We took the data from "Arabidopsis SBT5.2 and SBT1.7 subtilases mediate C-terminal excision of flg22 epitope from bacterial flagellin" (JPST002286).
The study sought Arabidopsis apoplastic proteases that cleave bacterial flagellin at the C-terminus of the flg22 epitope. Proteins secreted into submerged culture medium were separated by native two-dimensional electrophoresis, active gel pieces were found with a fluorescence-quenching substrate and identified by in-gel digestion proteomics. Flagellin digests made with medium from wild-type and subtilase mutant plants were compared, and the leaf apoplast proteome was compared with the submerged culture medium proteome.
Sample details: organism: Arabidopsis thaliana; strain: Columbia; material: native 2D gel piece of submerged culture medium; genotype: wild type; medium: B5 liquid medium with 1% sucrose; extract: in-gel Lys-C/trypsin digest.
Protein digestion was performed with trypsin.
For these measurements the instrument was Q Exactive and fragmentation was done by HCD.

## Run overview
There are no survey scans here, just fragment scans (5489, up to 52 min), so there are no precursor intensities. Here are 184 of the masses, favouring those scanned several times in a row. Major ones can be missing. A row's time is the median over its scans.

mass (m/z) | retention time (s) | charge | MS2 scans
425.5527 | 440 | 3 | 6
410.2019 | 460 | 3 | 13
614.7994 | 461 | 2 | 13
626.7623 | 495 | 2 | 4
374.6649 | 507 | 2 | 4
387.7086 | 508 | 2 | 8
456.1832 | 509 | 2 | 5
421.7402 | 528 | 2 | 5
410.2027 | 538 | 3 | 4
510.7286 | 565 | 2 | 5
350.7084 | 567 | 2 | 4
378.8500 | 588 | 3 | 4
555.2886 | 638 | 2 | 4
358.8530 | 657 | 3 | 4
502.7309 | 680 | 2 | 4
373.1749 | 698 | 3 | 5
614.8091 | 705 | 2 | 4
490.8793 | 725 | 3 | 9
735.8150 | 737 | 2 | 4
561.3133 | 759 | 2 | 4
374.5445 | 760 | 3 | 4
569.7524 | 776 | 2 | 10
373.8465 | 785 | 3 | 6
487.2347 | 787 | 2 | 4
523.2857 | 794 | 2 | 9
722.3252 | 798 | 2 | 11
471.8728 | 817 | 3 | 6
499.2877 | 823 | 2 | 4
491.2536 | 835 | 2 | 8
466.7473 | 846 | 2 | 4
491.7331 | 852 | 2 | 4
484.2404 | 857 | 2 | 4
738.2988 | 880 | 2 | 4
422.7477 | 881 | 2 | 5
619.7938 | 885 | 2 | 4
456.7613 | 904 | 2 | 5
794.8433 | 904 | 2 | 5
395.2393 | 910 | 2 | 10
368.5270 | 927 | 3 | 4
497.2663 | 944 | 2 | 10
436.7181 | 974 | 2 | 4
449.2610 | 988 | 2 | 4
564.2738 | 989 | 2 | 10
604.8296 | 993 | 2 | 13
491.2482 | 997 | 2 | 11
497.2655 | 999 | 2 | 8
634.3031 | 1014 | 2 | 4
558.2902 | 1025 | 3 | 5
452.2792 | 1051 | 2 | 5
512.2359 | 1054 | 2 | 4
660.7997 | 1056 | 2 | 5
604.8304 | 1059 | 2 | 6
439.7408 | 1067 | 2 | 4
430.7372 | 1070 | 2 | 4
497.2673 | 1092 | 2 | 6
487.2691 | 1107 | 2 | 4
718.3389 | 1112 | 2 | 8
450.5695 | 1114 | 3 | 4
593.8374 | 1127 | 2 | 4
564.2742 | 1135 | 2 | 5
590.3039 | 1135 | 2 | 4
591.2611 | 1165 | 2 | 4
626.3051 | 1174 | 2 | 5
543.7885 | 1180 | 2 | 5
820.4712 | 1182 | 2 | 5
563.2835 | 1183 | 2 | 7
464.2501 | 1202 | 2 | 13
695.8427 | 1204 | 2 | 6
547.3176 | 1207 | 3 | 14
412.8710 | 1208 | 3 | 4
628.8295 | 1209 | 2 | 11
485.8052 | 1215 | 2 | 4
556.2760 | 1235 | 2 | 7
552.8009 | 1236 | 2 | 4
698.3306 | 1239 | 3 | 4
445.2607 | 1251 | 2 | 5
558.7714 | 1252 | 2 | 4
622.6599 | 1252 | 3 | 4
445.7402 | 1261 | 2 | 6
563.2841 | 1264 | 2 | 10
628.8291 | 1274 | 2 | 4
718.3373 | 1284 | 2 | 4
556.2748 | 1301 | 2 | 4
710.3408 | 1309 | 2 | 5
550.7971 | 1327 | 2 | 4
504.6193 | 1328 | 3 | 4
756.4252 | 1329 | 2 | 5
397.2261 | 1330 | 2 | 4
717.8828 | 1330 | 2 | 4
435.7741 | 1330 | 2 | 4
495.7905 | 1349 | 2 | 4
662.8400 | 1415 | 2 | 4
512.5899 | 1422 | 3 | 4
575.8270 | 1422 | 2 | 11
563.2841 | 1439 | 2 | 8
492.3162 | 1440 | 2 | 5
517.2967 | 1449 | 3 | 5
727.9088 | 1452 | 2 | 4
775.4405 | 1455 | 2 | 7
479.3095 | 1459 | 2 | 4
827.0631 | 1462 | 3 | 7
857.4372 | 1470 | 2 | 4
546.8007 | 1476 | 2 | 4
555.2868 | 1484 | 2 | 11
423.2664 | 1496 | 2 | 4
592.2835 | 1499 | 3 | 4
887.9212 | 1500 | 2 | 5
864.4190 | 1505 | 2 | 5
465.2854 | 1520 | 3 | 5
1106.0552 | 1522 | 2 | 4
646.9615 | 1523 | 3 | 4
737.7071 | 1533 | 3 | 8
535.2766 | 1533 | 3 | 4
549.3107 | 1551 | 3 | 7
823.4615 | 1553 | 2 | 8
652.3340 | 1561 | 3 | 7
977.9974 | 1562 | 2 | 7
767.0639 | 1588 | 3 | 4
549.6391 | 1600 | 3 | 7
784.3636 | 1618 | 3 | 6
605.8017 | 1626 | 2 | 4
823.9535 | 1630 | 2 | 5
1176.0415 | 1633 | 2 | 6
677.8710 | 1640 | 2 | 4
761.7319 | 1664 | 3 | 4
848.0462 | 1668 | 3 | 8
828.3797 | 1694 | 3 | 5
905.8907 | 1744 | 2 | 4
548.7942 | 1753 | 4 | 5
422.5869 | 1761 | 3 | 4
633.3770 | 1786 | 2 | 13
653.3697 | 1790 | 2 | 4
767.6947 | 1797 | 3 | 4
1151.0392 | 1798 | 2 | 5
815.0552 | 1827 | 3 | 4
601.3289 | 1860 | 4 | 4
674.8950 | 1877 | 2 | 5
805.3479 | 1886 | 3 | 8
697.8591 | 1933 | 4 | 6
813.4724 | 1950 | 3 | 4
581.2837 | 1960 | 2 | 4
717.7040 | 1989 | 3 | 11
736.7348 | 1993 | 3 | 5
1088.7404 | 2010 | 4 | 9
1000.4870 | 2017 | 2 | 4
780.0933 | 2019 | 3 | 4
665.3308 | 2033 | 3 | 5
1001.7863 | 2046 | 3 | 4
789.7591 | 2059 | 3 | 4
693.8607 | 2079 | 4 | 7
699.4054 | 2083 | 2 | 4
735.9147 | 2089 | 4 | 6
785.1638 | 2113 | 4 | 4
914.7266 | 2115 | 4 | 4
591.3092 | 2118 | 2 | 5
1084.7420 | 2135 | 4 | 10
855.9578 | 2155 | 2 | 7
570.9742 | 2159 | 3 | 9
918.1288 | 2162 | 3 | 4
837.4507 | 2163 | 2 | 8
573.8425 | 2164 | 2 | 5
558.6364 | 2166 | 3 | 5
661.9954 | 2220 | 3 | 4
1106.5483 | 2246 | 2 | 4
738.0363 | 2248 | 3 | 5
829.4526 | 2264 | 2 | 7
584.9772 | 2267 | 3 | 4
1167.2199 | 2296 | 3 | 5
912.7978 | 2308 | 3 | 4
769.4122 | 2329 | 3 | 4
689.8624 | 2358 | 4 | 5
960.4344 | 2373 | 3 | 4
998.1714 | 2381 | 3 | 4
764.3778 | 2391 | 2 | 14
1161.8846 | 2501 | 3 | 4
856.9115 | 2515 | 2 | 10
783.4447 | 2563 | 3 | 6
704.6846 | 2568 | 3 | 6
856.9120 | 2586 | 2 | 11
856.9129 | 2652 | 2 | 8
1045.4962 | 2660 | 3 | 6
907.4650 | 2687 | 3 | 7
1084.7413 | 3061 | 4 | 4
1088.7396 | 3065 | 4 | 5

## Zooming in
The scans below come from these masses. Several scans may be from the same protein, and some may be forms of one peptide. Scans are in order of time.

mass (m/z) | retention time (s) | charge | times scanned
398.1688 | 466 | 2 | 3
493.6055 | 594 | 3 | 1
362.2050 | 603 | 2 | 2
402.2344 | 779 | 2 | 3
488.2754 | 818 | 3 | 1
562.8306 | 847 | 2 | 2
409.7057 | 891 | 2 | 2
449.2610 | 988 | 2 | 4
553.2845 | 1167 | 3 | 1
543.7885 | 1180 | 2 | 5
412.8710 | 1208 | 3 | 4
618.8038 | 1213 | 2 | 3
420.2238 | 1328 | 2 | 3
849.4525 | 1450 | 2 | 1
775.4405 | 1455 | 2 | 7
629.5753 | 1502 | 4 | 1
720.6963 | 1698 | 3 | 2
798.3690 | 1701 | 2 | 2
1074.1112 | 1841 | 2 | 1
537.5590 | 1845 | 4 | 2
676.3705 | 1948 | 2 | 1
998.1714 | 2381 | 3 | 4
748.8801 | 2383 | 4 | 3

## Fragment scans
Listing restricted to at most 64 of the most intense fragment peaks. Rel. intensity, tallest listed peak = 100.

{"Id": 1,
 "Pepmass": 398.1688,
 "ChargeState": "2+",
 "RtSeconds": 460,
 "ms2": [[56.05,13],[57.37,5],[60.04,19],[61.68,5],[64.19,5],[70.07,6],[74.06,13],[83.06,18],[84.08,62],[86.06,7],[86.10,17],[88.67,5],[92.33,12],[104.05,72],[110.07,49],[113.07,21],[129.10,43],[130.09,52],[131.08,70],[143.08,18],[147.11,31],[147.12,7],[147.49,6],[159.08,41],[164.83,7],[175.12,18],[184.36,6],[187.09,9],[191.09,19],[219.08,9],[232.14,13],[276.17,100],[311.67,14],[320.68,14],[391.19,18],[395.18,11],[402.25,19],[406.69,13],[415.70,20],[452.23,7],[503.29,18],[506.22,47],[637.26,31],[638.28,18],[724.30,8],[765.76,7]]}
Labelled peaks: y1 +R at 175.12, y2 +T at 276.17, y3 +D at 391.19, y4 +D at 506.22, y5 +M at 637.26, y6 +S at 724.30, b2 +AS at 159.08, a2 at 131.08, imm(S) at 60.04, imm(T) at 74.06, imm(M) at 104.05
Putative peptide: ASMDDTR
Certainty: high
Other candidates: none in contention

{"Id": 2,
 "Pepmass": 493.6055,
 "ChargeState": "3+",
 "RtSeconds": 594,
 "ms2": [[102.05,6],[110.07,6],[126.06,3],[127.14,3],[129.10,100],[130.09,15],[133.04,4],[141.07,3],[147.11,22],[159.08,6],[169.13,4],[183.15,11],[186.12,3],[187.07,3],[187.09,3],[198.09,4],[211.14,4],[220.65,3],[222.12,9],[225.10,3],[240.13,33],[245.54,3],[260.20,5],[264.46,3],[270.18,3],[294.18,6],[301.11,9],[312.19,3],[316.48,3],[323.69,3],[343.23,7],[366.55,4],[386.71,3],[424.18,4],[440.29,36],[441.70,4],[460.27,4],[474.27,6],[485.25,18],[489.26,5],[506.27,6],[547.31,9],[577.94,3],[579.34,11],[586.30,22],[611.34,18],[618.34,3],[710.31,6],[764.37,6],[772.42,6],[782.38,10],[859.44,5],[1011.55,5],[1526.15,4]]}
Labelled peaks: y1 +K at 147.11, y3 +PV at 343.23, y4 +P at 440.29, y4++ at 220.65, y5++ +V at 270.18, y9++ at 506.27, y11++ +PI at 611.34, y1-H2O at 129.10, y1-NH3 at 130.09, y6-NH3++ at 312.19, y9-CH4SO++ at 474.27, y11-CH4SO++ at 579.34, b2-H2O at 240.13, a1 at 102.05, VPP internal at 294.18, imm(H) at 110.07
Putative peptide: EKPISHM[Oxidation]TVPPVK
Certainty: high
Other candidates: none in contention

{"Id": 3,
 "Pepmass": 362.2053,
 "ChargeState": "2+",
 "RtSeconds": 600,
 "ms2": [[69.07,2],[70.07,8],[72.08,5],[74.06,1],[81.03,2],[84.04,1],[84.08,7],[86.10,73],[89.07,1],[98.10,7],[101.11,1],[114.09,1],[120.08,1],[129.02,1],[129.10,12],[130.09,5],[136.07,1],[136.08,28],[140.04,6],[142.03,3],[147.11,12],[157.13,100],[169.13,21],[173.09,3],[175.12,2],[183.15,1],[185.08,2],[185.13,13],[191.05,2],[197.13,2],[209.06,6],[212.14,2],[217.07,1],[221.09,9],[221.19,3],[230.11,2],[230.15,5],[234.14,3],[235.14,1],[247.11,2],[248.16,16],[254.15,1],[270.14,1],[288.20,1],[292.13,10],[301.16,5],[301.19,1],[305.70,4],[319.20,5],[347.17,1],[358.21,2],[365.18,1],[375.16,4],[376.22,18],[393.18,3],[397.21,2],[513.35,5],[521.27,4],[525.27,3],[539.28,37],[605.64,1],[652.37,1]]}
Labelled peaks: y1 +K at 147.11, y2 +T at 248.16, y3 +A at 319.20, y4 +G at 376.22, y5 +Y at 539.28, y5++ at 270.14, y6 +I at 652.37, b2 +AI at 185.13, y1-H2O at 129.10, y1-NH3 at 130.09, y2-H2O at 230.15, y3-H2O at 301.19, y4-H2O at 358.21, y5-H2O at 521.27, a2 at 157.13, AT internal at 173.09, YG internal at 221.09, GAT internal at 230.11, YGA internal at 292.13, YGAT internal at 393.18, imm(T) at 74.06, imm(K-NH3) at 84.08, imm(L/I) at 86.10, imm(K) at 101.11, imm(Y) at 136.08
Putative peptide: AIYGATK
Certainty: high
Other candidates: none in contention

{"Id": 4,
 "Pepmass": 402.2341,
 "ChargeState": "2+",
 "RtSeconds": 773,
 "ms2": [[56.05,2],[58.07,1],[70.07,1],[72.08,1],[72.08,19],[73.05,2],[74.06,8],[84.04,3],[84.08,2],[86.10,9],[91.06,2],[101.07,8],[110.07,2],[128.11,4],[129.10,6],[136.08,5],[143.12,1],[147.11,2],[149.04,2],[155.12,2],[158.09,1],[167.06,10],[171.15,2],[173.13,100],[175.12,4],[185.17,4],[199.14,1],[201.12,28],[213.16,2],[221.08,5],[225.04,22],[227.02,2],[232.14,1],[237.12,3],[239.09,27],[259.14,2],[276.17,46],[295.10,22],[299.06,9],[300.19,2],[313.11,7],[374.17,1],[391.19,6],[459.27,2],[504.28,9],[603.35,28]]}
Labelled peaks: y1 +R at 175.12, y2 +T at 276.17, y3 +D at 391.19, y4 +L at 504.28, y5 +V at 603.35, b2 +TV at 201.12, b3 +V at 300.19, y1-NH3 at 158.09, y2-NH3 at 259.14, y3-NH3 at 374.17, a1 at 74.06, a2 at 173.13, VV-CO internal at 171.15, VL-CO internal at 185.17, VV internal at 199.14, VL internal at 213.16, imm(V) at 72.08, imm(L/I) at 86.10
Putative peptide: TVVLDTR
Certainty: fairly high
Other candidates: none in contention

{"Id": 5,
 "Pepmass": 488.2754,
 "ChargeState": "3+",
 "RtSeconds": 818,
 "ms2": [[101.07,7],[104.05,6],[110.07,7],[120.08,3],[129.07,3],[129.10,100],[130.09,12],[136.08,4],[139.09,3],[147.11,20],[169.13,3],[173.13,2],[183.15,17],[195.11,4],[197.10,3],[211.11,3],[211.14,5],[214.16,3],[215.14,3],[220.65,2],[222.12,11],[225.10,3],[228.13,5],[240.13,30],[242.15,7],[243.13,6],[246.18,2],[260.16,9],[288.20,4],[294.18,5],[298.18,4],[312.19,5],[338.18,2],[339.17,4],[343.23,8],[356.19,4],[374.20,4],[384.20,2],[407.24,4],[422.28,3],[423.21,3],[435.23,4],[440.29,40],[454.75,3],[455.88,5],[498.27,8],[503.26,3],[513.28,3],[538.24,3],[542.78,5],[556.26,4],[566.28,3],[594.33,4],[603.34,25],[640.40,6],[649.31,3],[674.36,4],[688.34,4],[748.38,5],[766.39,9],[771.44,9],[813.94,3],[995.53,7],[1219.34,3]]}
Compared with scan 2, this peptide measures about 15.99 Da lighter. The peaks in common include scan 2's y1, y3, y4 and y4++. Shifted by that mass, divided by the ion's charge: that scan's y9++ to 498.27, y11++ to 603.34.
Labelled peaks: y1 +K at 147.11, y2 +V at 246.18, y3 +P at 343.23, y4 +P at 440.29, y4++ at 220.65, y6 +TV at 640.40, y7 +M at 771.44, y8++ +H at 454.75, y9 +S at 995.53, y9++ at 498.27, y11++ +PI at 603.34, y1-H2O at 129.10, y1-NH3 at 130.09, y4-H2O at 422.28, y6-NH3++ at 312.19, y11-H2O++ at 594.33, b2-H2O at 240.13, b6-H2O at 674.36, b9-H2O++ at 503.26, PI-CO internal at 183.15, PP internal at 195.11, SH-CO internal at 197.10, PI internal at 211.14, SH internal at 225.10, VPP internal at 294.18, PIS internal at 298.18, ISH internal at 338.18, PISH internal at 435.23, PISHM internal at 566.28, imm(M) at 104.05, imm(H) at 110.07
Putative peptide: EKPISHMTVPPVK
Certainty: high
Other candidates: none in contention

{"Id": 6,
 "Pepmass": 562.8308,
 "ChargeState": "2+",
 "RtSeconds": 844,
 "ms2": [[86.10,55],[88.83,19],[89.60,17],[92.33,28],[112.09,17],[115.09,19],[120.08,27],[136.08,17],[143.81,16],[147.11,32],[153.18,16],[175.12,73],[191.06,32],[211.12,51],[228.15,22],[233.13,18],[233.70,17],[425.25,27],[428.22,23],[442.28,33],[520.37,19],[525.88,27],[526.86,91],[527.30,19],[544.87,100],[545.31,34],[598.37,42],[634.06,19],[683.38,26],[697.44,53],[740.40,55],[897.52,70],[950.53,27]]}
Labelled peaks: y1 +R at 175.12, y4 +GPL at 442.28, y6 +GV at 598.37, y7 +V at 697.44, y9 +AE at 897.52, b2 +AR at 228.15, b4 +AE at 428.22, b7 +VGV at 683.38, b8 +G at 740.40, y4-NH3 at 425.25, b2-NH3 at 211.12, imm(L/I) at 86.10, imm(R-NH3) at 112.09
Putative peptide: ARAEVGVGPLR
Certainty: high
Other candidates: none in contention

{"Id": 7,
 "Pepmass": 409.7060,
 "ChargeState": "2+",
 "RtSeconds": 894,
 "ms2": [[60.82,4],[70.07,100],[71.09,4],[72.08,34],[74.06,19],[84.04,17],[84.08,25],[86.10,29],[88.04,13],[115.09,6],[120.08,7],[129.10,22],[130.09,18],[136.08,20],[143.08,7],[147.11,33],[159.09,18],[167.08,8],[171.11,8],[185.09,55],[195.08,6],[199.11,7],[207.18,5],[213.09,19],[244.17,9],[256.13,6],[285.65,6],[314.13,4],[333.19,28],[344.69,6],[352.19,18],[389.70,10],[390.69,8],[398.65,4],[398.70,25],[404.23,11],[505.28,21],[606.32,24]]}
Labelled peaks: y1 +K at 147.11, y2 +W at 333.19, y3 +A at 404.23, y4 +T at 505.28, y5 +T at 606.32, y6++ +P at 352.19, b2 +DP at 213.09, b3 +T at 314.13, y1-H2O at 129.10, y1-NH3 at 130.09, b2-H2O at 195.08, a1 at 88.04, a2 at 185.09, PT-CO internal at 171.11, PT internal at 199.11, imm(P) at 70.07, imm(T) at 74.06, imm(K-NH3) at 84.08, imm(W) at 159.09
Putative peptide: DPTTAWK
Certainty: high
Other candidates: none in contention

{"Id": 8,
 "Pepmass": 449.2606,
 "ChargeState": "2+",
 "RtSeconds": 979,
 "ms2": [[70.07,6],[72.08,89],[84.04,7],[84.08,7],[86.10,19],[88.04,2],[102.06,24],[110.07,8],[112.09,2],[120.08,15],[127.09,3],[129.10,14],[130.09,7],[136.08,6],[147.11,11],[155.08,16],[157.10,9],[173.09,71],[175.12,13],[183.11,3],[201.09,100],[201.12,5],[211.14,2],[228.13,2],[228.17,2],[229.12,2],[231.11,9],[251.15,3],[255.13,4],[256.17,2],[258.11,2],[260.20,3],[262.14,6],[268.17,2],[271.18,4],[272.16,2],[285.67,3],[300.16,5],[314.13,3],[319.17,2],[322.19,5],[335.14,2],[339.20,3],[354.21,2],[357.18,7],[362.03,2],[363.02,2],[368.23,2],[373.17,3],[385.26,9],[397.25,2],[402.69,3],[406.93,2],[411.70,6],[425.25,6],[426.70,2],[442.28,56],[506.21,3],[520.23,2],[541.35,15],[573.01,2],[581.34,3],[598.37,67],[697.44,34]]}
Against scan 6, this peptide measures about 227.14 Da lighter. Shared peaks include scan 6's y1, y4, y6 and y7. Moved by the same mass: scan 6's b4 to 201.09 (b2 here).
Labelled peaks: y1 +R at 175.12, y3 +PL at 385.26, y4 +G at 442.28, y5 +V at 541.35, y5++ at 271.18, y6 +G at 598.37, y7 +V at 697.44, b2 +AE at 201.09, b3 +V at 300.16, b4 +G at 357.18, y3-NH3 at 368.23, y4-NH3 at 425.25, y6-NH3 at 581.34, a2 at 173.09, a3 at 272.16, GP-CO internal at 127.09, VG-CO internal at 129.10, GP internal at 155.08, VG internal at 157.10, EV-CO internal at 201.12, PL internal at 211.14, EV internal at 229.12, VGV internal at 256.17, GPL internal at 268.17, imm(P) at 70.07, imm(V) at 72.08, imm(E-H2O) at 84.04, imm(L/I) at 86.10, imm(E) at 102.06, imm(R-NH3) at 112.09
Putative peptide: AEVGVGPLR
Certainty: high
Other candidates: none in contention

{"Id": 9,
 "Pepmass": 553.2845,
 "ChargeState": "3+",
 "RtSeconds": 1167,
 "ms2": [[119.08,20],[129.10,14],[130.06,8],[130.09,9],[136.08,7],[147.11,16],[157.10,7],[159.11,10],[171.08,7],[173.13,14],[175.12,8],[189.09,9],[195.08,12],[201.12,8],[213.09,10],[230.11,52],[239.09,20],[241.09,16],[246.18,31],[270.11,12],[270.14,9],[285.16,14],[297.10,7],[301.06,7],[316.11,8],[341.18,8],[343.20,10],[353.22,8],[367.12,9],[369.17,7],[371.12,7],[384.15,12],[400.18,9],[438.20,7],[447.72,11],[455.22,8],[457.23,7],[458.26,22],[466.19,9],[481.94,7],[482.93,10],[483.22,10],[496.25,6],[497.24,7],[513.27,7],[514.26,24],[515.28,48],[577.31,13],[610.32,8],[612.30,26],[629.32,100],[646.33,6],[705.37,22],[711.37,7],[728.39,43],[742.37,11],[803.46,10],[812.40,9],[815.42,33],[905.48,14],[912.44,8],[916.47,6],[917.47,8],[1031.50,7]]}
Labelled peaks: y1 +K at 147.11, y2 +V at 246.18, y4 +PD at 458.26, y5 +G at 515.28, y6 +N at 629.32, y7 +V at 728.39, y8 +S at 815.42, y9 +T at 916.47, y10 +D at 1031.50, b2 +TQ at 230.11, b3 +L at 343.20, b5 +NG at 514.26, b7 +LD at 742.37, y1-H2O at 129.10, y1-NH3 at 130.09, y6-NH3 at 612.30, y7-NH3 at 711.37, b2-NH3 at 213.09, b5-H2O at 496.25, b5-NH3 at 497.24, b6-NH3 at 610.32, b9-H2O at 912.44, TS-H2O internal at 171.08, TS internal at 189.09, GPD internal at 270.11, LNG internal at 285.16, GPDV internal at 369.17, NGPD internal at 384.15, NGLD internal at 400.18
Putative peptide: TQLNGLDTSVNGPDVK
Certainty: high
Other candidates: none in contention

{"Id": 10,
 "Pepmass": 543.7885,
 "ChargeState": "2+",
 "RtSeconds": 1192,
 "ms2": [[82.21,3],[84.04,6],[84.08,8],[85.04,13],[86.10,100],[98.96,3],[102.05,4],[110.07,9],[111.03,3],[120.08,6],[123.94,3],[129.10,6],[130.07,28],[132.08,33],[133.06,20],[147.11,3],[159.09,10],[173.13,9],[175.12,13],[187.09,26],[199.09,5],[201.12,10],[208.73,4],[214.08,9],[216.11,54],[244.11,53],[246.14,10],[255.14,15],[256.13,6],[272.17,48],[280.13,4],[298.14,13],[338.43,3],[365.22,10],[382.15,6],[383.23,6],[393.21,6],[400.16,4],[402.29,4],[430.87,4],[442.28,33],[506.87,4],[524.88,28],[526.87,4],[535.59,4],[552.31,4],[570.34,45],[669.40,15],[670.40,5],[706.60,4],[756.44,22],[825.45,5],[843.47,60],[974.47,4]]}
Labelled peaks: y1 +R at 175.12, y2 +P at 272.17, y4 +GI at 442.28, y5 +Q at 570.34, y6 +V at 669.40, y7 +S at 756.44, y8 +S at 843.47, b2 +GW at 244.11, y2-NH3 at 255.14, b4-H2O at 400.16, a2 at 216.11, imm(Q-NH3) at 84.04, imm(L/I) at 86.10, imm(W) at 159.09
Putative peptide: GWSSVQGIPR
Certainty: high
Other candidates: none in contention

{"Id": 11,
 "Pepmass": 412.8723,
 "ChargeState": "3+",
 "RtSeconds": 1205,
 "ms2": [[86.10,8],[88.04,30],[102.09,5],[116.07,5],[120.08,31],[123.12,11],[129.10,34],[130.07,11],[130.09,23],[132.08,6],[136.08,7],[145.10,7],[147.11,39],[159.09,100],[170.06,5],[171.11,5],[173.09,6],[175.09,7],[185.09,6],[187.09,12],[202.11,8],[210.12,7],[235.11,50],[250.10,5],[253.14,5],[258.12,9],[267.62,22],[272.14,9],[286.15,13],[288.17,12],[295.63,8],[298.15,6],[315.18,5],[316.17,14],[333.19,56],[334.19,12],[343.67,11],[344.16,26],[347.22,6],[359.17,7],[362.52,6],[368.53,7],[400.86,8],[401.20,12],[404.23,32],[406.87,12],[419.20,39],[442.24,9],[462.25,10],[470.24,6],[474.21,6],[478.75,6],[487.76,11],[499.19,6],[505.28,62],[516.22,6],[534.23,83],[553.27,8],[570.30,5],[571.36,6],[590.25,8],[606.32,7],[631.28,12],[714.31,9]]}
Compared with scan 7, the neutral mass is about 418.20 Da heavier. The peaks in common include that scan's y1, y2, y3, y4 and y5. Moved by the same mass: scan 7's b2 to 631.28 (b5 here).
Labelled peaks: y1 +K at 147.11, y2 +W at 333.19, y3 +A at 404.23, y4 +T at 505.28, y4++ at 253.14, y5 +T at 606.32, y8++ +RDP at 487.76, b3 +DFR at 419.20, b4 +D at 534.23, b4++ at 267.62, b5 +P at 631.28, y1-H2O at 129.10, y1-NH3 at 130.09, y2-H2O at 315.18, y2-NH3 at 316.17, y8-H2O++ at 478.75, b4-H2O at 516.22, a1 at 88.04, a2 at 235.11, precursor-H2O+++ at 406.87, TA-CO internal at 145.10, TA internal at 173.09, AW internal at 258.12, RD internal at 272.14, imm(F) at 120.08, imm(W) at 159.09
Putative peptide: DFRDPTTAWK
Certainty: high
Other candidates: none in contention

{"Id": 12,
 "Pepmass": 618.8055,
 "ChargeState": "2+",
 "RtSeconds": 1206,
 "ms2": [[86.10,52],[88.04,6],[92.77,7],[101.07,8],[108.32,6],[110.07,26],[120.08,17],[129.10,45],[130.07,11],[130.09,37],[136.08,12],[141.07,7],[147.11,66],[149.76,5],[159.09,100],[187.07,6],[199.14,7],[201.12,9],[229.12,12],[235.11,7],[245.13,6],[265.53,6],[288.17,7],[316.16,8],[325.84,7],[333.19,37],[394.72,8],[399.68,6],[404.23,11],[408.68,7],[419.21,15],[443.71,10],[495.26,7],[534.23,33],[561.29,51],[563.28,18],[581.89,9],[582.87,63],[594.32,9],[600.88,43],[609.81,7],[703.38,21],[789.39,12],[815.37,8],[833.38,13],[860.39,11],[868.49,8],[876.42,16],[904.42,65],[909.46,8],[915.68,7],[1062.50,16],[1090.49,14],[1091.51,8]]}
The same neutral mass as scan 11, at another charge and at about the same time. Shared peaks include scan 11's b3, b4, y1, y2 and y3.
Labelled peaks: y1 +K at 147.11, y2 +W at 333.19, y3 +A at 404.23, y6 +PTT at 703.38, y9++ +FRD at 561.29, b3 +DFR at 419.21, b4 +D at 534.23, b7 +PTT at 833.38, b8 +A at 904.42, b9 +W at 1090.49, y1-H2O at 129.10, y1-NH3 at 130.09, y2-NH3 at 316.16, b7-H2O at 815.37, b8-H2O++ at 443.71, a1 at 88.04, a2 at 235.11, a8 at 876.42, a9 at 1062.50, imm(F) at 120.08, imm(W) at 159.09
Putative peptide: DFRDPTTAWK
Certainty: high
Other candidates: none in contention

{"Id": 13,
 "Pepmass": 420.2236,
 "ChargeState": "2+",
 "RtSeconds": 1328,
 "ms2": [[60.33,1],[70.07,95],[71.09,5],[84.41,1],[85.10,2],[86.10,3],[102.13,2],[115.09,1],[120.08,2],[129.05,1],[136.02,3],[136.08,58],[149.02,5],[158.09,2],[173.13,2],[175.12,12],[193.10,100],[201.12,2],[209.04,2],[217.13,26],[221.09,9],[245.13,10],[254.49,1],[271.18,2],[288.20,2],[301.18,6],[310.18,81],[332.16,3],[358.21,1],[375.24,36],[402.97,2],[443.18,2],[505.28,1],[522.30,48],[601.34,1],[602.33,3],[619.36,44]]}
Labelled peaks: y1 +R at 175.12, y2 +L at 288.20, y3 +S at 375.24, y4 +F at 522.30, y5 +P at 619.36, y5++ at 310.18, b2 +GY at 221.09, y1-NH3 at 158.09, y2-NH3 at 271.18, y3-NH3 at 358.21, y4-NH3 at 505.28, y5-H2O at 601.34, y5-NH3 at 602.33, y5-H2O++ at 301.18, a2 at 193.10, SL-CO internal at 173.13, SL internal at 201.12, PF-CO internal at 217.13, PF internal at 245.13, PFS internal at 332.16, imm(P) at 70.07, imm(L/I) at 86.10, imm(F) at 120.08, imm(Y) at 136.08
Putative peptide: GYPFSLR
Certainty: high
Other candidates: none in contention

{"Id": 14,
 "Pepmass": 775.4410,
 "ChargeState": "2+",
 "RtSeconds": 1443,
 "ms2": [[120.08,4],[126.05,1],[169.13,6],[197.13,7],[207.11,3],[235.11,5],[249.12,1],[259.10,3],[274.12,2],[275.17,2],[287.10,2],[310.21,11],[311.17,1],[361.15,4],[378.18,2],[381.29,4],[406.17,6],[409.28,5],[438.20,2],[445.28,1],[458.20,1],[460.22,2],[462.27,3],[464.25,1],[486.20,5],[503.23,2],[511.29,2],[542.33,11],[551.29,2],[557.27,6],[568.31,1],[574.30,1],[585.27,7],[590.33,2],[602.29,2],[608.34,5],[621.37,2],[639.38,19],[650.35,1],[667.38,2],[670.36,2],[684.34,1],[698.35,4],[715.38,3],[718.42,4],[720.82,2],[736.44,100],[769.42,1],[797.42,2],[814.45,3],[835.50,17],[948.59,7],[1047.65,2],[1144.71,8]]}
Labelled peaks: y3 +GAK at 275.17, y5 +GI at 445.28, y6 +P at 542.33, y7 +P at 639.38, y8 +P at 736.44, y9 +V at 835.50, y10 +L at 948.59, y11 +V at 1047.65, y12 +P at 1144.71, b2 +FS at 235.11, b4 +GN at 406.17, b5 +P at 503.23, b6 +V at 602.29, b7 +L at 715.38, b8 +V at 814.45, y13-NH3++ at 621.37, b3-H2O at 274.12, b5-NH3 at 486.20, b6-NH3 at 585.27, b7-NH3 at 698.35, b8-NH3 at 797.42, a2 at 207.11, a4 at 378.18, a6 at 574.30, PV-CO internal at 169.13, PV internal at 197.13, SGN internal at 259.10, PVL internal at 310.21, NPV internal at 311.17, PVLV internal at 409.28, PPPGI internal at 462.27, imm(F) at 120.08
Putative peptide: FSGNPVLVPPPGIGAK
Certainty: high
Other candidates: none in contention

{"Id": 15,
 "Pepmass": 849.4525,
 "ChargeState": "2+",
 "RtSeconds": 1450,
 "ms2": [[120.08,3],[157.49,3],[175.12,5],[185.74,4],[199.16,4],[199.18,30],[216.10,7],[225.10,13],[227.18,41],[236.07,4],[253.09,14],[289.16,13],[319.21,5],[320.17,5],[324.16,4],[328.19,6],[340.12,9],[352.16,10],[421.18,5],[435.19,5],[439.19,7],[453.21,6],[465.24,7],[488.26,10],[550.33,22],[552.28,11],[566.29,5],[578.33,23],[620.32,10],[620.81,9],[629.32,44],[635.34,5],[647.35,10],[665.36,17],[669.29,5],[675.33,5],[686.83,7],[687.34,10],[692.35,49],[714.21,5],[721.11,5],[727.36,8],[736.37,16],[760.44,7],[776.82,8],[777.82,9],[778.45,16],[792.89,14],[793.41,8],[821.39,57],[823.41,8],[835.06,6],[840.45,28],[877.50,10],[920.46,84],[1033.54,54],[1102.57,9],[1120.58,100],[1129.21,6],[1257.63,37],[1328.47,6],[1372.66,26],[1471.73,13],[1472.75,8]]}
Labelled peaks: y1 +R at 175.12, y3 +GG at 289.16, y5 +AQ at 488.26, y7 +GF at 692.35, y8 +E at 821.39, y9 +V at 920.46, y10 +I at 1033.54, y11 +S at 1120.58, y12 +H at 1257.63, y12++ at 629.32, y13 +D at 1372.66, y13++ at 686.83, y14 +V at 1471.73, y14++ at 736.37, b2 +IL at 227.18, b5 +VDH at 578.33, b6 +S at 665.36, b7 +I at 778.45, y11-H2O at 1102.57, y11-NH3++ at 552.28, y14-H2O++ at 727.36, b6-H2O at 647.35, b7-H2O at 760.44, a2 at 199.18, a5 at 550.33, precursor-H2O++ at 840.45, HS internal at 225.10, DH internal at 253.09, LVD internal at 328.19, DHS internal at 340.12, VDH internal at 352.16, VDHS internal at 439.19, DHSI internal at 453.21, LVDH internal at 465.24, imm(F) at 120.08, y13++ iso1 at 687.34
Putative peptide: ILVDHSIVEGFAQGGR
Certainty: high
Other candidates: none in contention

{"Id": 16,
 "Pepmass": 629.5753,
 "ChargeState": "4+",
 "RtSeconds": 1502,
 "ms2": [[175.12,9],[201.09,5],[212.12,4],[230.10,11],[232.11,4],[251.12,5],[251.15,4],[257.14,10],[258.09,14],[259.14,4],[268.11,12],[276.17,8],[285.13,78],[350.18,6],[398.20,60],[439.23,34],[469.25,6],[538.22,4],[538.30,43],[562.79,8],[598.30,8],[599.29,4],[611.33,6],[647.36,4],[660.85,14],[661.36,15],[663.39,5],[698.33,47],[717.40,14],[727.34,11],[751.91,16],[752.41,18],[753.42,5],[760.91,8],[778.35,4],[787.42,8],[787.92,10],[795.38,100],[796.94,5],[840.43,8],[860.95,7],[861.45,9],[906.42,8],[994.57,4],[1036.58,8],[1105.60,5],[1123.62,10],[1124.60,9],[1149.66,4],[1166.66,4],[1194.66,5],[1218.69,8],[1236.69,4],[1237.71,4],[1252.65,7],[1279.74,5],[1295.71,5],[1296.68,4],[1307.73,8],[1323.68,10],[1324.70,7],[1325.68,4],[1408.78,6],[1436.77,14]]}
Labelled peaks: y1 +R at 175.12, y2 +T at 276.17, y3 +Y at 439.23, y4 +V at 538.30, y5 +C[Carbamidomethyl] at 698.33, y6 +P at 795.38, y6++ at 398.20, b2 +FH at 285.13, b4 +LA at 469.25, b5 +E at 598.30, b6 +E at 727.34, b7 +L at 840.43, b9 +QR at 1124.60, b9++ at 562.79, b10++ +P at 611.33, b11++ +V at 660.85, b12++ +L at 717.40, b13++ +S at 760.91, b15++ +AE at 860.95, y2-NH3 at 259.14, y6-NH3 at 778.35, y7-H2O at 906.42, b13-H2O++ at 751.91, b13-NH3++ at 752.41, b14-H2O++ at 787.42, b14-NH3++ at 787.92, a2 at 257.14, AE internal at 201.09, PC[Carbamidomethyl]-CO internal at 230.10, HL internal at 251.15, PC[Carbamidomethyl] internal at 258.09, b11++ iso1 at 661.36, b15++ iso1 at 861.45
Putative peptide: FHLAEELQRPVLSAEPC[Carbamidomethyl]VYTR
Certainty: high
Other candidates: none in contention

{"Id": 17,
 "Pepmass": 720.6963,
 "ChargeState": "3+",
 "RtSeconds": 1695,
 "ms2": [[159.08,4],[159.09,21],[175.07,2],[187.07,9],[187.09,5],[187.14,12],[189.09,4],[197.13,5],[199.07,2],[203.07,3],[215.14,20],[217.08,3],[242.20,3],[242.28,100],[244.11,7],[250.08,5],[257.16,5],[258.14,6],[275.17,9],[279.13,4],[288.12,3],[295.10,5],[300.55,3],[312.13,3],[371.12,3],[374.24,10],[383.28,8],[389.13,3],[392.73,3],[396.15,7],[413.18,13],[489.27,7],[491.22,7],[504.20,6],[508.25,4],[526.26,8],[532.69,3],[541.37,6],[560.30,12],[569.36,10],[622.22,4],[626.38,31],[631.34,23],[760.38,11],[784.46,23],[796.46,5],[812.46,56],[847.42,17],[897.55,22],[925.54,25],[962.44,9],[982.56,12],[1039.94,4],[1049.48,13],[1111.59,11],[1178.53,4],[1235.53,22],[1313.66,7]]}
Labelled peaks: y2 +QK at 275.17, y3 +V at 374.24, y4 +D at 489.27, y5 +A at 560.30, y6 +A at 631.34, y7 +E at 760.38, y8 +S at 847.42, y9 +D at 962.44, y10 +S at 1049.48, y12 +GE at 1235.53, b3 +RIL at 383.28, b4 +W at 569.36, b5 +G at 626.38, b6 +W at 812.46, b7 +I at 925.54, b8 +G at 982.56, b9 +E at 1111.59, b11 +SD at 1313.66, y2-H2O at 257.16, y2-NH3 at 258.14, a2 at 242.20, a6 at 784.46, a7 at 897.55, SD-CO internal at 175.07, GE internal at 187.07, ES-CO internal at 189.09, ES-H2O internal at 199.07, SD internal at 203.07, ES internal at 217.08, WG internal at 244.11, SEA internal at 288.12, imm(W) at 159.09
Putative peptide: RILWGWIGESDSEAADVQK
Certainty: high
Other candidates: none in contention

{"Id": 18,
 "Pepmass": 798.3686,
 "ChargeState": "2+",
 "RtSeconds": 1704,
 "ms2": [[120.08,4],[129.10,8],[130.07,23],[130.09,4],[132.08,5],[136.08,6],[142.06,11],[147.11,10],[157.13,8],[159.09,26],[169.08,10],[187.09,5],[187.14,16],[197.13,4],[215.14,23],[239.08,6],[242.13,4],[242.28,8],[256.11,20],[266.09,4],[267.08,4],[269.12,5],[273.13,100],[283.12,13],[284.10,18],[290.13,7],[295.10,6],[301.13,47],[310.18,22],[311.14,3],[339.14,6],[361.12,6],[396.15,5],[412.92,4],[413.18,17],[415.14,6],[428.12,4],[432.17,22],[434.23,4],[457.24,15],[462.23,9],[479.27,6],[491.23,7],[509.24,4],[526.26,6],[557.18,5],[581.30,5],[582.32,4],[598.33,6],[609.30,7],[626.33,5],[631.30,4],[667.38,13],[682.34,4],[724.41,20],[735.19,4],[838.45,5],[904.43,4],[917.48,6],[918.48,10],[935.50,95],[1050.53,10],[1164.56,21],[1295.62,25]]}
Labelled peaks: y1 +K at 147.11, y2 +Y at 310.18, y3 +F at 457.24, y5 +PL at 667.38, y6 +G at 724.41, y7 +N at 838.45, y8 +P at 935.50, y9 +D at 1050.53, y10 +N at 1164.56, y11 +M at 1295.62, b2 +NW at 301.13, b3 +M at 432.17, y1-H2O at 129.10, y1-NH3 at 130.09, y8-NH3 at 918.48, b2-H2O at 283.12, b2-NH3 at 284.10, b3-NH3 at 415.14, a2 at 273.13, FY internal at 311.14, MND internal at 361.12, PNGPLF internal at 626.33, imm(F) at 120.08, imm(Y) at 136.08, imm(W) at 159.09
Putative peptide: NWMNDPNGPLFYK
Certainty: high
Other candidates: none in contention

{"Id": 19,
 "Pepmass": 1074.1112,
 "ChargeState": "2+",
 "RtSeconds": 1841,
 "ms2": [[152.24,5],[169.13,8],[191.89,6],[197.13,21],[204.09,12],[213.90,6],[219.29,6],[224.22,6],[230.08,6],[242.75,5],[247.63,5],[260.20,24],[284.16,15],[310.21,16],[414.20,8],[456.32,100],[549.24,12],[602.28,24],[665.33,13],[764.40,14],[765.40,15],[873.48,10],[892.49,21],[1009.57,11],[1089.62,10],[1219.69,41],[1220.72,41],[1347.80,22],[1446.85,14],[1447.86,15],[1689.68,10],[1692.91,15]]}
Labelled peaks: y2 +LK at 260.20, y4 +PV at 456.32, y9 at 1009.57, y11 +PI at 1219.69, y12 +K at 1347.80, y13 +V at 1446.85, b6 at 602.28, b3-H2O at 284.16, VP-CO internal at 169.13, VP internal at 197.13, ND internal at 230.08, PVL internal at 310.21, LAND internal at 414.20, PIYGSF internal at 665.33, y13 iso1 at 1447.86
Putative peptide: STLANDVVKPIYGSFVPVLK
Certainty: fairly high
Other candidates: none in contention

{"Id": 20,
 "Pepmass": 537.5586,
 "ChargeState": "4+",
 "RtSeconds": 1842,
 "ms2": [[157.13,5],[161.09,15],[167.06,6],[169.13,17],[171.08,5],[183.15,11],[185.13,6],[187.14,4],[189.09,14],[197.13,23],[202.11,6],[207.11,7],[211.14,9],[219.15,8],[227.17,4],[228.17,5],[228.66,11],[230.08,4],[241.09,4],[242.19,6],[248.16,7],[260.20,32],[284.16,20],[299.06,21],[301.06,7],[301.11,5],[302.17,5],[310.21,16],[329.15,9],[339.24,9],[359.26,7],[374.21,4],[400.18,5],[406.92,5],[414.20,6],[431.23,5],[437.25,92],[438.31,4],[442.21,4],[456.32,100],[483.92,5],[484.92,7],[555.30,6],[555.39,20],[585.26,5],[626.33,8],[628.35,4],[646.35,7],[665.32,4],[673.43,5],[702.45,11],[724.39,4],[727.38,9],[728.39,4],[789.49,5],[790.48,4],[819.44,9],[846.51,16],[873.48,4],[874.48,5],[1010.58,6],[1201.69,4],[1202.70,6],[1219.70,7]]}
The same neutral mass as scan 19, at another charge and at about the same time. The peaks in common include scan 19's y2, y4 and y11.
Labelled peaks: y2 +LK at 260.20, y3 +V at 359.26, y4 +P at 456.32, y4++ at 228.66, y5 +V at 555.39, y6 +F at 702.45, y7 +S at 789.49, y8 +G at 846.51, y11 +PIY at 1219.70, b2 +ST at 189.09, b3 +L at 302.17, y2-H2O at 242.19, y4-H2O at 438.31, y11-H2O at 1201.69, b2-H2O at 171.08, b3-H2O at 284.16, b6-NH3 at 585.26, a2 at 161.09, LA-CO internal at 157.13, VP-CO internal at 169.13, PI-CO internal at 183.15, LA internal at 185.13, VP internal at 197.13, PI internal at 211.14, VK internal at 228.17, ND internal at 230.08, AND internal at 301.11, PVL internal at 310.21, NDV internal at 329.15, KPI internal at 339.24, PIY internal at 374.21, ANDV internal at 400.18, LAND internal at 414.20, PIYG internal at 431.23
Putative peptide: STLANDVVKPIYGSFVPVLK
Certainty: high
Other candidates: none in contention

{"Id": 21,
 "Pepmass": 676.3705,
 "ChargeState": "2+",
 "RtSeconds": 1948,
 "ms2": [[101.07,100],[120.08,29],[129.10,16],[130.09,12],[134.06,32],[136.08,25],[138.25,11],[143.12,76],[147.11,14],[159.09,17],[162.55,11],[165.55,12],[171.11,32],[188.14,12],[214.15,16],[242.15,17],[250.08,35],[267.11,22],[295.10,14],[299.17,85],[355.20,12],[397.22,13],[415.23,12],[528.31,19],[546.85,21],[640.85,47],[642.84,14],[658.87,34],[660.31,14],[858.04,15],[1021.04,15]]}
Labelled peaks: -
Putative peptide: no confident match

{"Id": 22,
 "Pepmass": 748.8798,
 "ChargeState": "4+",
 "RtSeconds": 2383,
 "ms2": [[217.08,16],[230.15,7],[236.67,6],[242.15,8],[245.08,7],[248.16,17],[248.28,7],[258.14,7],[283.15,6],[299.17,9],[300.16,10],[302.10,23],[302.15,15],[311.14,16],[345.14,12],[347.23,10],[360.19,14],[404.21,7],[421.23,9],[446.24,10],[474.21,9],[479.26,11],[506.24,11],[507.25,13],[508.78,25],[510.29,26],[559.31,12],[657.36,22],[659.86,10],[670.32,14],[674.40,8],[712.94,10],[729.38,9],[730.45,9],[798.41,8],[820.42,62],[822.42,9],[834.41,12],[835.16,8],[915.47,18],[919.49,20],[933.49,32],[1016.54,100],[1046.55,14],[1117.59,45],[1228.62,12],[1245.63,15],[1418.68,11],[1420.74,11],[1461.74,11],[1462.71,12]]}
Labelled peaks: y2 +TK at 248.16, y3 +V at 347.23, y4 +Y at 510.29, y5 +F at 657.36, y6 +Y at 820.42, y7 +V at 919.49, y8 +P at 1016.54, y8++ at 508.78, y10 +QT at 1245.63, y12 +SE at 1461.74, b3 +GAL at 242.15, b4 +G at 299.17, b9 at 834.41, b10 +V at 933.49, b11 +L at 1046.55, b12 +A at 1117.59, b15 +DEG at 1418.68, y2-H2O at 230.15, y10-NH3 at 1228.62, b8-H2O at 729.38, b10-H2O at 915.47, SE internal at 217.08, DE internal at 245.08, GLS internal at 258.14, LAD internal at 300.16, DEG internal at 302.10, GPF internal at 302.15, YF internal at 311.14, SEQ internal at 345.14, PVY internal at 360.19, PVYFY internal at 670.32
Putative peptide: GALGPFGFSVLADEGLSEQTPVYFYVTK
Certainty: high
Other candidates: none in contention

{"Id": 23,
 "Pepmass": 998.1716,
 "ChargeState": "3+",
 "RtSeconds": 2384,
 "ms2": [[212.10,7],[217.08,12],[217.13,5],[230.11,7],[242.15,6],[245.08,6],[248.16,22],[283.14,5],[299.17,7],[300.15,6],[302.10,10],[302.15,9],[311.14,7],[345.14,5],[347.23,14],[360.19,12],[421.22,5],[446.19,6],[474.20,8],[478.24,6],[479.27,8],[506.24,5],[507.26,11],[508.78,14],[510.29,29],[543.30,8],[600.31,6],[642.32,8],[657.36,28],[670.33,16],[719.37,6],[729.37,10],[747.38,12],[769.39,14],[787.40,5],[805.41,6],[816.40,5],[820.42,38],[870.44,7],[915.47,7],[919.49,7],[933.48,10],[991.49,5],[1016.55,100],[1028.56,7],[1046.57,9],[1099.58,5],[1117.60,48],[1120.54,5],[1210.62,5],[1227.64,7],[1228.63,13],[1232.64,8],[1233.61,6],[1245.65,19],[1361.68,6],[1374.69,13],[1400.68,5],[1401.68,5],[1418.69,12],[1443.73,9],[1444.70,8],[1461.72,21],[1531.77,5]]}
The same neutral mass as scan 22, at another charge and at about the same time. Shared peaks include that scan's y4, y5, y6, y7, y8, y8++, y10 and y12.
Labelled peaks: y2 +TK at 248.16, y3 +V at 347.23, y4 +Y at 510.29, y5 +F at 657.36, y6 +Y at 820.42, y7 +V at 919.49, y8 +P at 1016.55, y8++ at 508.78, y10 +QT at 1245.65, y11 +E at 1374.69, y12 +S at 1461.72, b3 +GAL at 242.15, b4 +G at 299.17, b6 +PF at 543.30, b7 +G at 600.31, b8 +F at 747.38, b10 +SV at 933.48, b11 +L at 1046.57, b12 +A at 1117.60, b13 +D at 1232.64, b14 +E at 1361.68, b15 +G at 1418.69, b16 +L at 1531.77, y10-H2O at 1227.64, y10-NH3 at 1228.63, y12-H2O at 1443.73, y12-NH3 at 1444.70, b8-H2O at 729.37, b9-H2O at 816.40, b10-H2O at 915.47, b11-H2O at 1028.56, b12-H2O at 1099.58, b15-H2O at 1400.68, QT-H2O internal at 212.10, SE internal at 217.08, QT internal at 230.11, DE internal at 245.08, YF-CO internal at 283.14, LAD internal at 300.15, DEG internal at 302.10, GPF internal at 302.15, YF internal at 311.14, SEQ internal at 345.14, PVY internal at 360.19, SEQT internal at 446.19, YFY internal at 474.20, PVYF internal at 507.26, PVYFY internal at 670.33, PVYFYV internal at 769.39, b15-H2O iso1 at 1401.68
Putative peptide: GALGPFGFSVLADEGLSEQTPVYFYVTK
Certainty: high
Other candidates: none in contention

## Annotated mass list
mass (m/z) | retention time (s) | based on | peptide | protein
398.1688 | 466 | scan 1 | ASMDDTR | BFRUCT3 (or a close relative)
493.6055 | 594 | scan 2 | EKPISHM[Oxidation]TVPPVK | BCB
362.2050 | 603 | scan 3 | AIYGATK | BFRUCT3
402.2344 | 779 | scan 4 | TVVLDTR | BFRUCT3 (or a close relative)
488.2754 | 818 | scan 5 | EKPISHMTVPPVK | BCB
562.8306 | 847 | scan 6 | ARAEVGVGPLR | ATCAPE3
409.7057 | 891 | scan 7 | DPTTAWK | BFRUCT3 (or a close relative)
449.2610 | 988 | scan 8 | AEVGVGPLR | ATCAPE3
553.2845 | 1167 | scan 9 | TQLNGLDTSVNGPDVK | BFRUCT3
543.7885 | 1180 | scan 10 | GWSSVQGIPR | BFRUCT3
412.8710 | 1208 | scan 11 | DFRDPTTAWK | BFRUCT3 (or a close relative)
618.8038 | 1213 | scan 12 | DFRDPTTAWK | BFRUCT3 (or a close relative)
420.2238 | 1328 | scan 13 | GYPFSLR | RGP2 (or a close relative)
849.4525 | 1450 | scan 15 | ILVDHSIVEGFAQGGR | BFRUCT3
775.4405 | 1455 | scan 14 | FSGNPVLVPPPGIGAK | BFRUCT3
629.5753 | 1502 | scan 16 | FHLAEELQRPVLSAEPC[Carbamidomethyl]VYTR | PP2C68
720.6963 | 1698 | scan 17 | RILWGWIGESDSEAADVQK | BFRUCT3
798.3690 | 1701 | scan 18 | NWMNDPNGPLFYK | BFRUCT3 (or a close relative)
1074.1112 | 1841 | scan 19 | STLANDVVKPIYGSFVPVLK | BFRUCT3
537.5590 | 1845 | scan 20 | STLANDVVKPIYGSFVPVLK | BFRUCT3
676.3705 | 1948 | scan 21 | unknown | -
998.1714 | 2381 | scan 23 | GALGPFGFSVLADEGLSEQTPVYFYVTK | BFRUCT3
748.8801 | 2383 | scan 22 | GALGPFGFSVLADEGLSEQTPVYFYVTK | BFRUCT3

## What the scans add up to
- Scans 1, 3, 4, 7, 9, 10, 11, 12, 14, 15, 17, 18, 19, 20, 22 and 23: 13 peptides of Acid beta-fructofuranosidase 3, vacuolar (BFRUCT3, Q43348, Arabidopsis thaliana). These scans cover residues 116-128, 225-250, 308-323, 328-334, 386-421, 504-531, 548-567, 575-590 and 602-608 of its 648 residues. 5 of the peptides could also come from a close relative.
- Scans 6 and 8: 2 peptides of Pathogenesis-related protein 1 (ATCAPE3, O81888, Arabidopsis thaliana). These scans cover residues 40-50 of its 163 residues.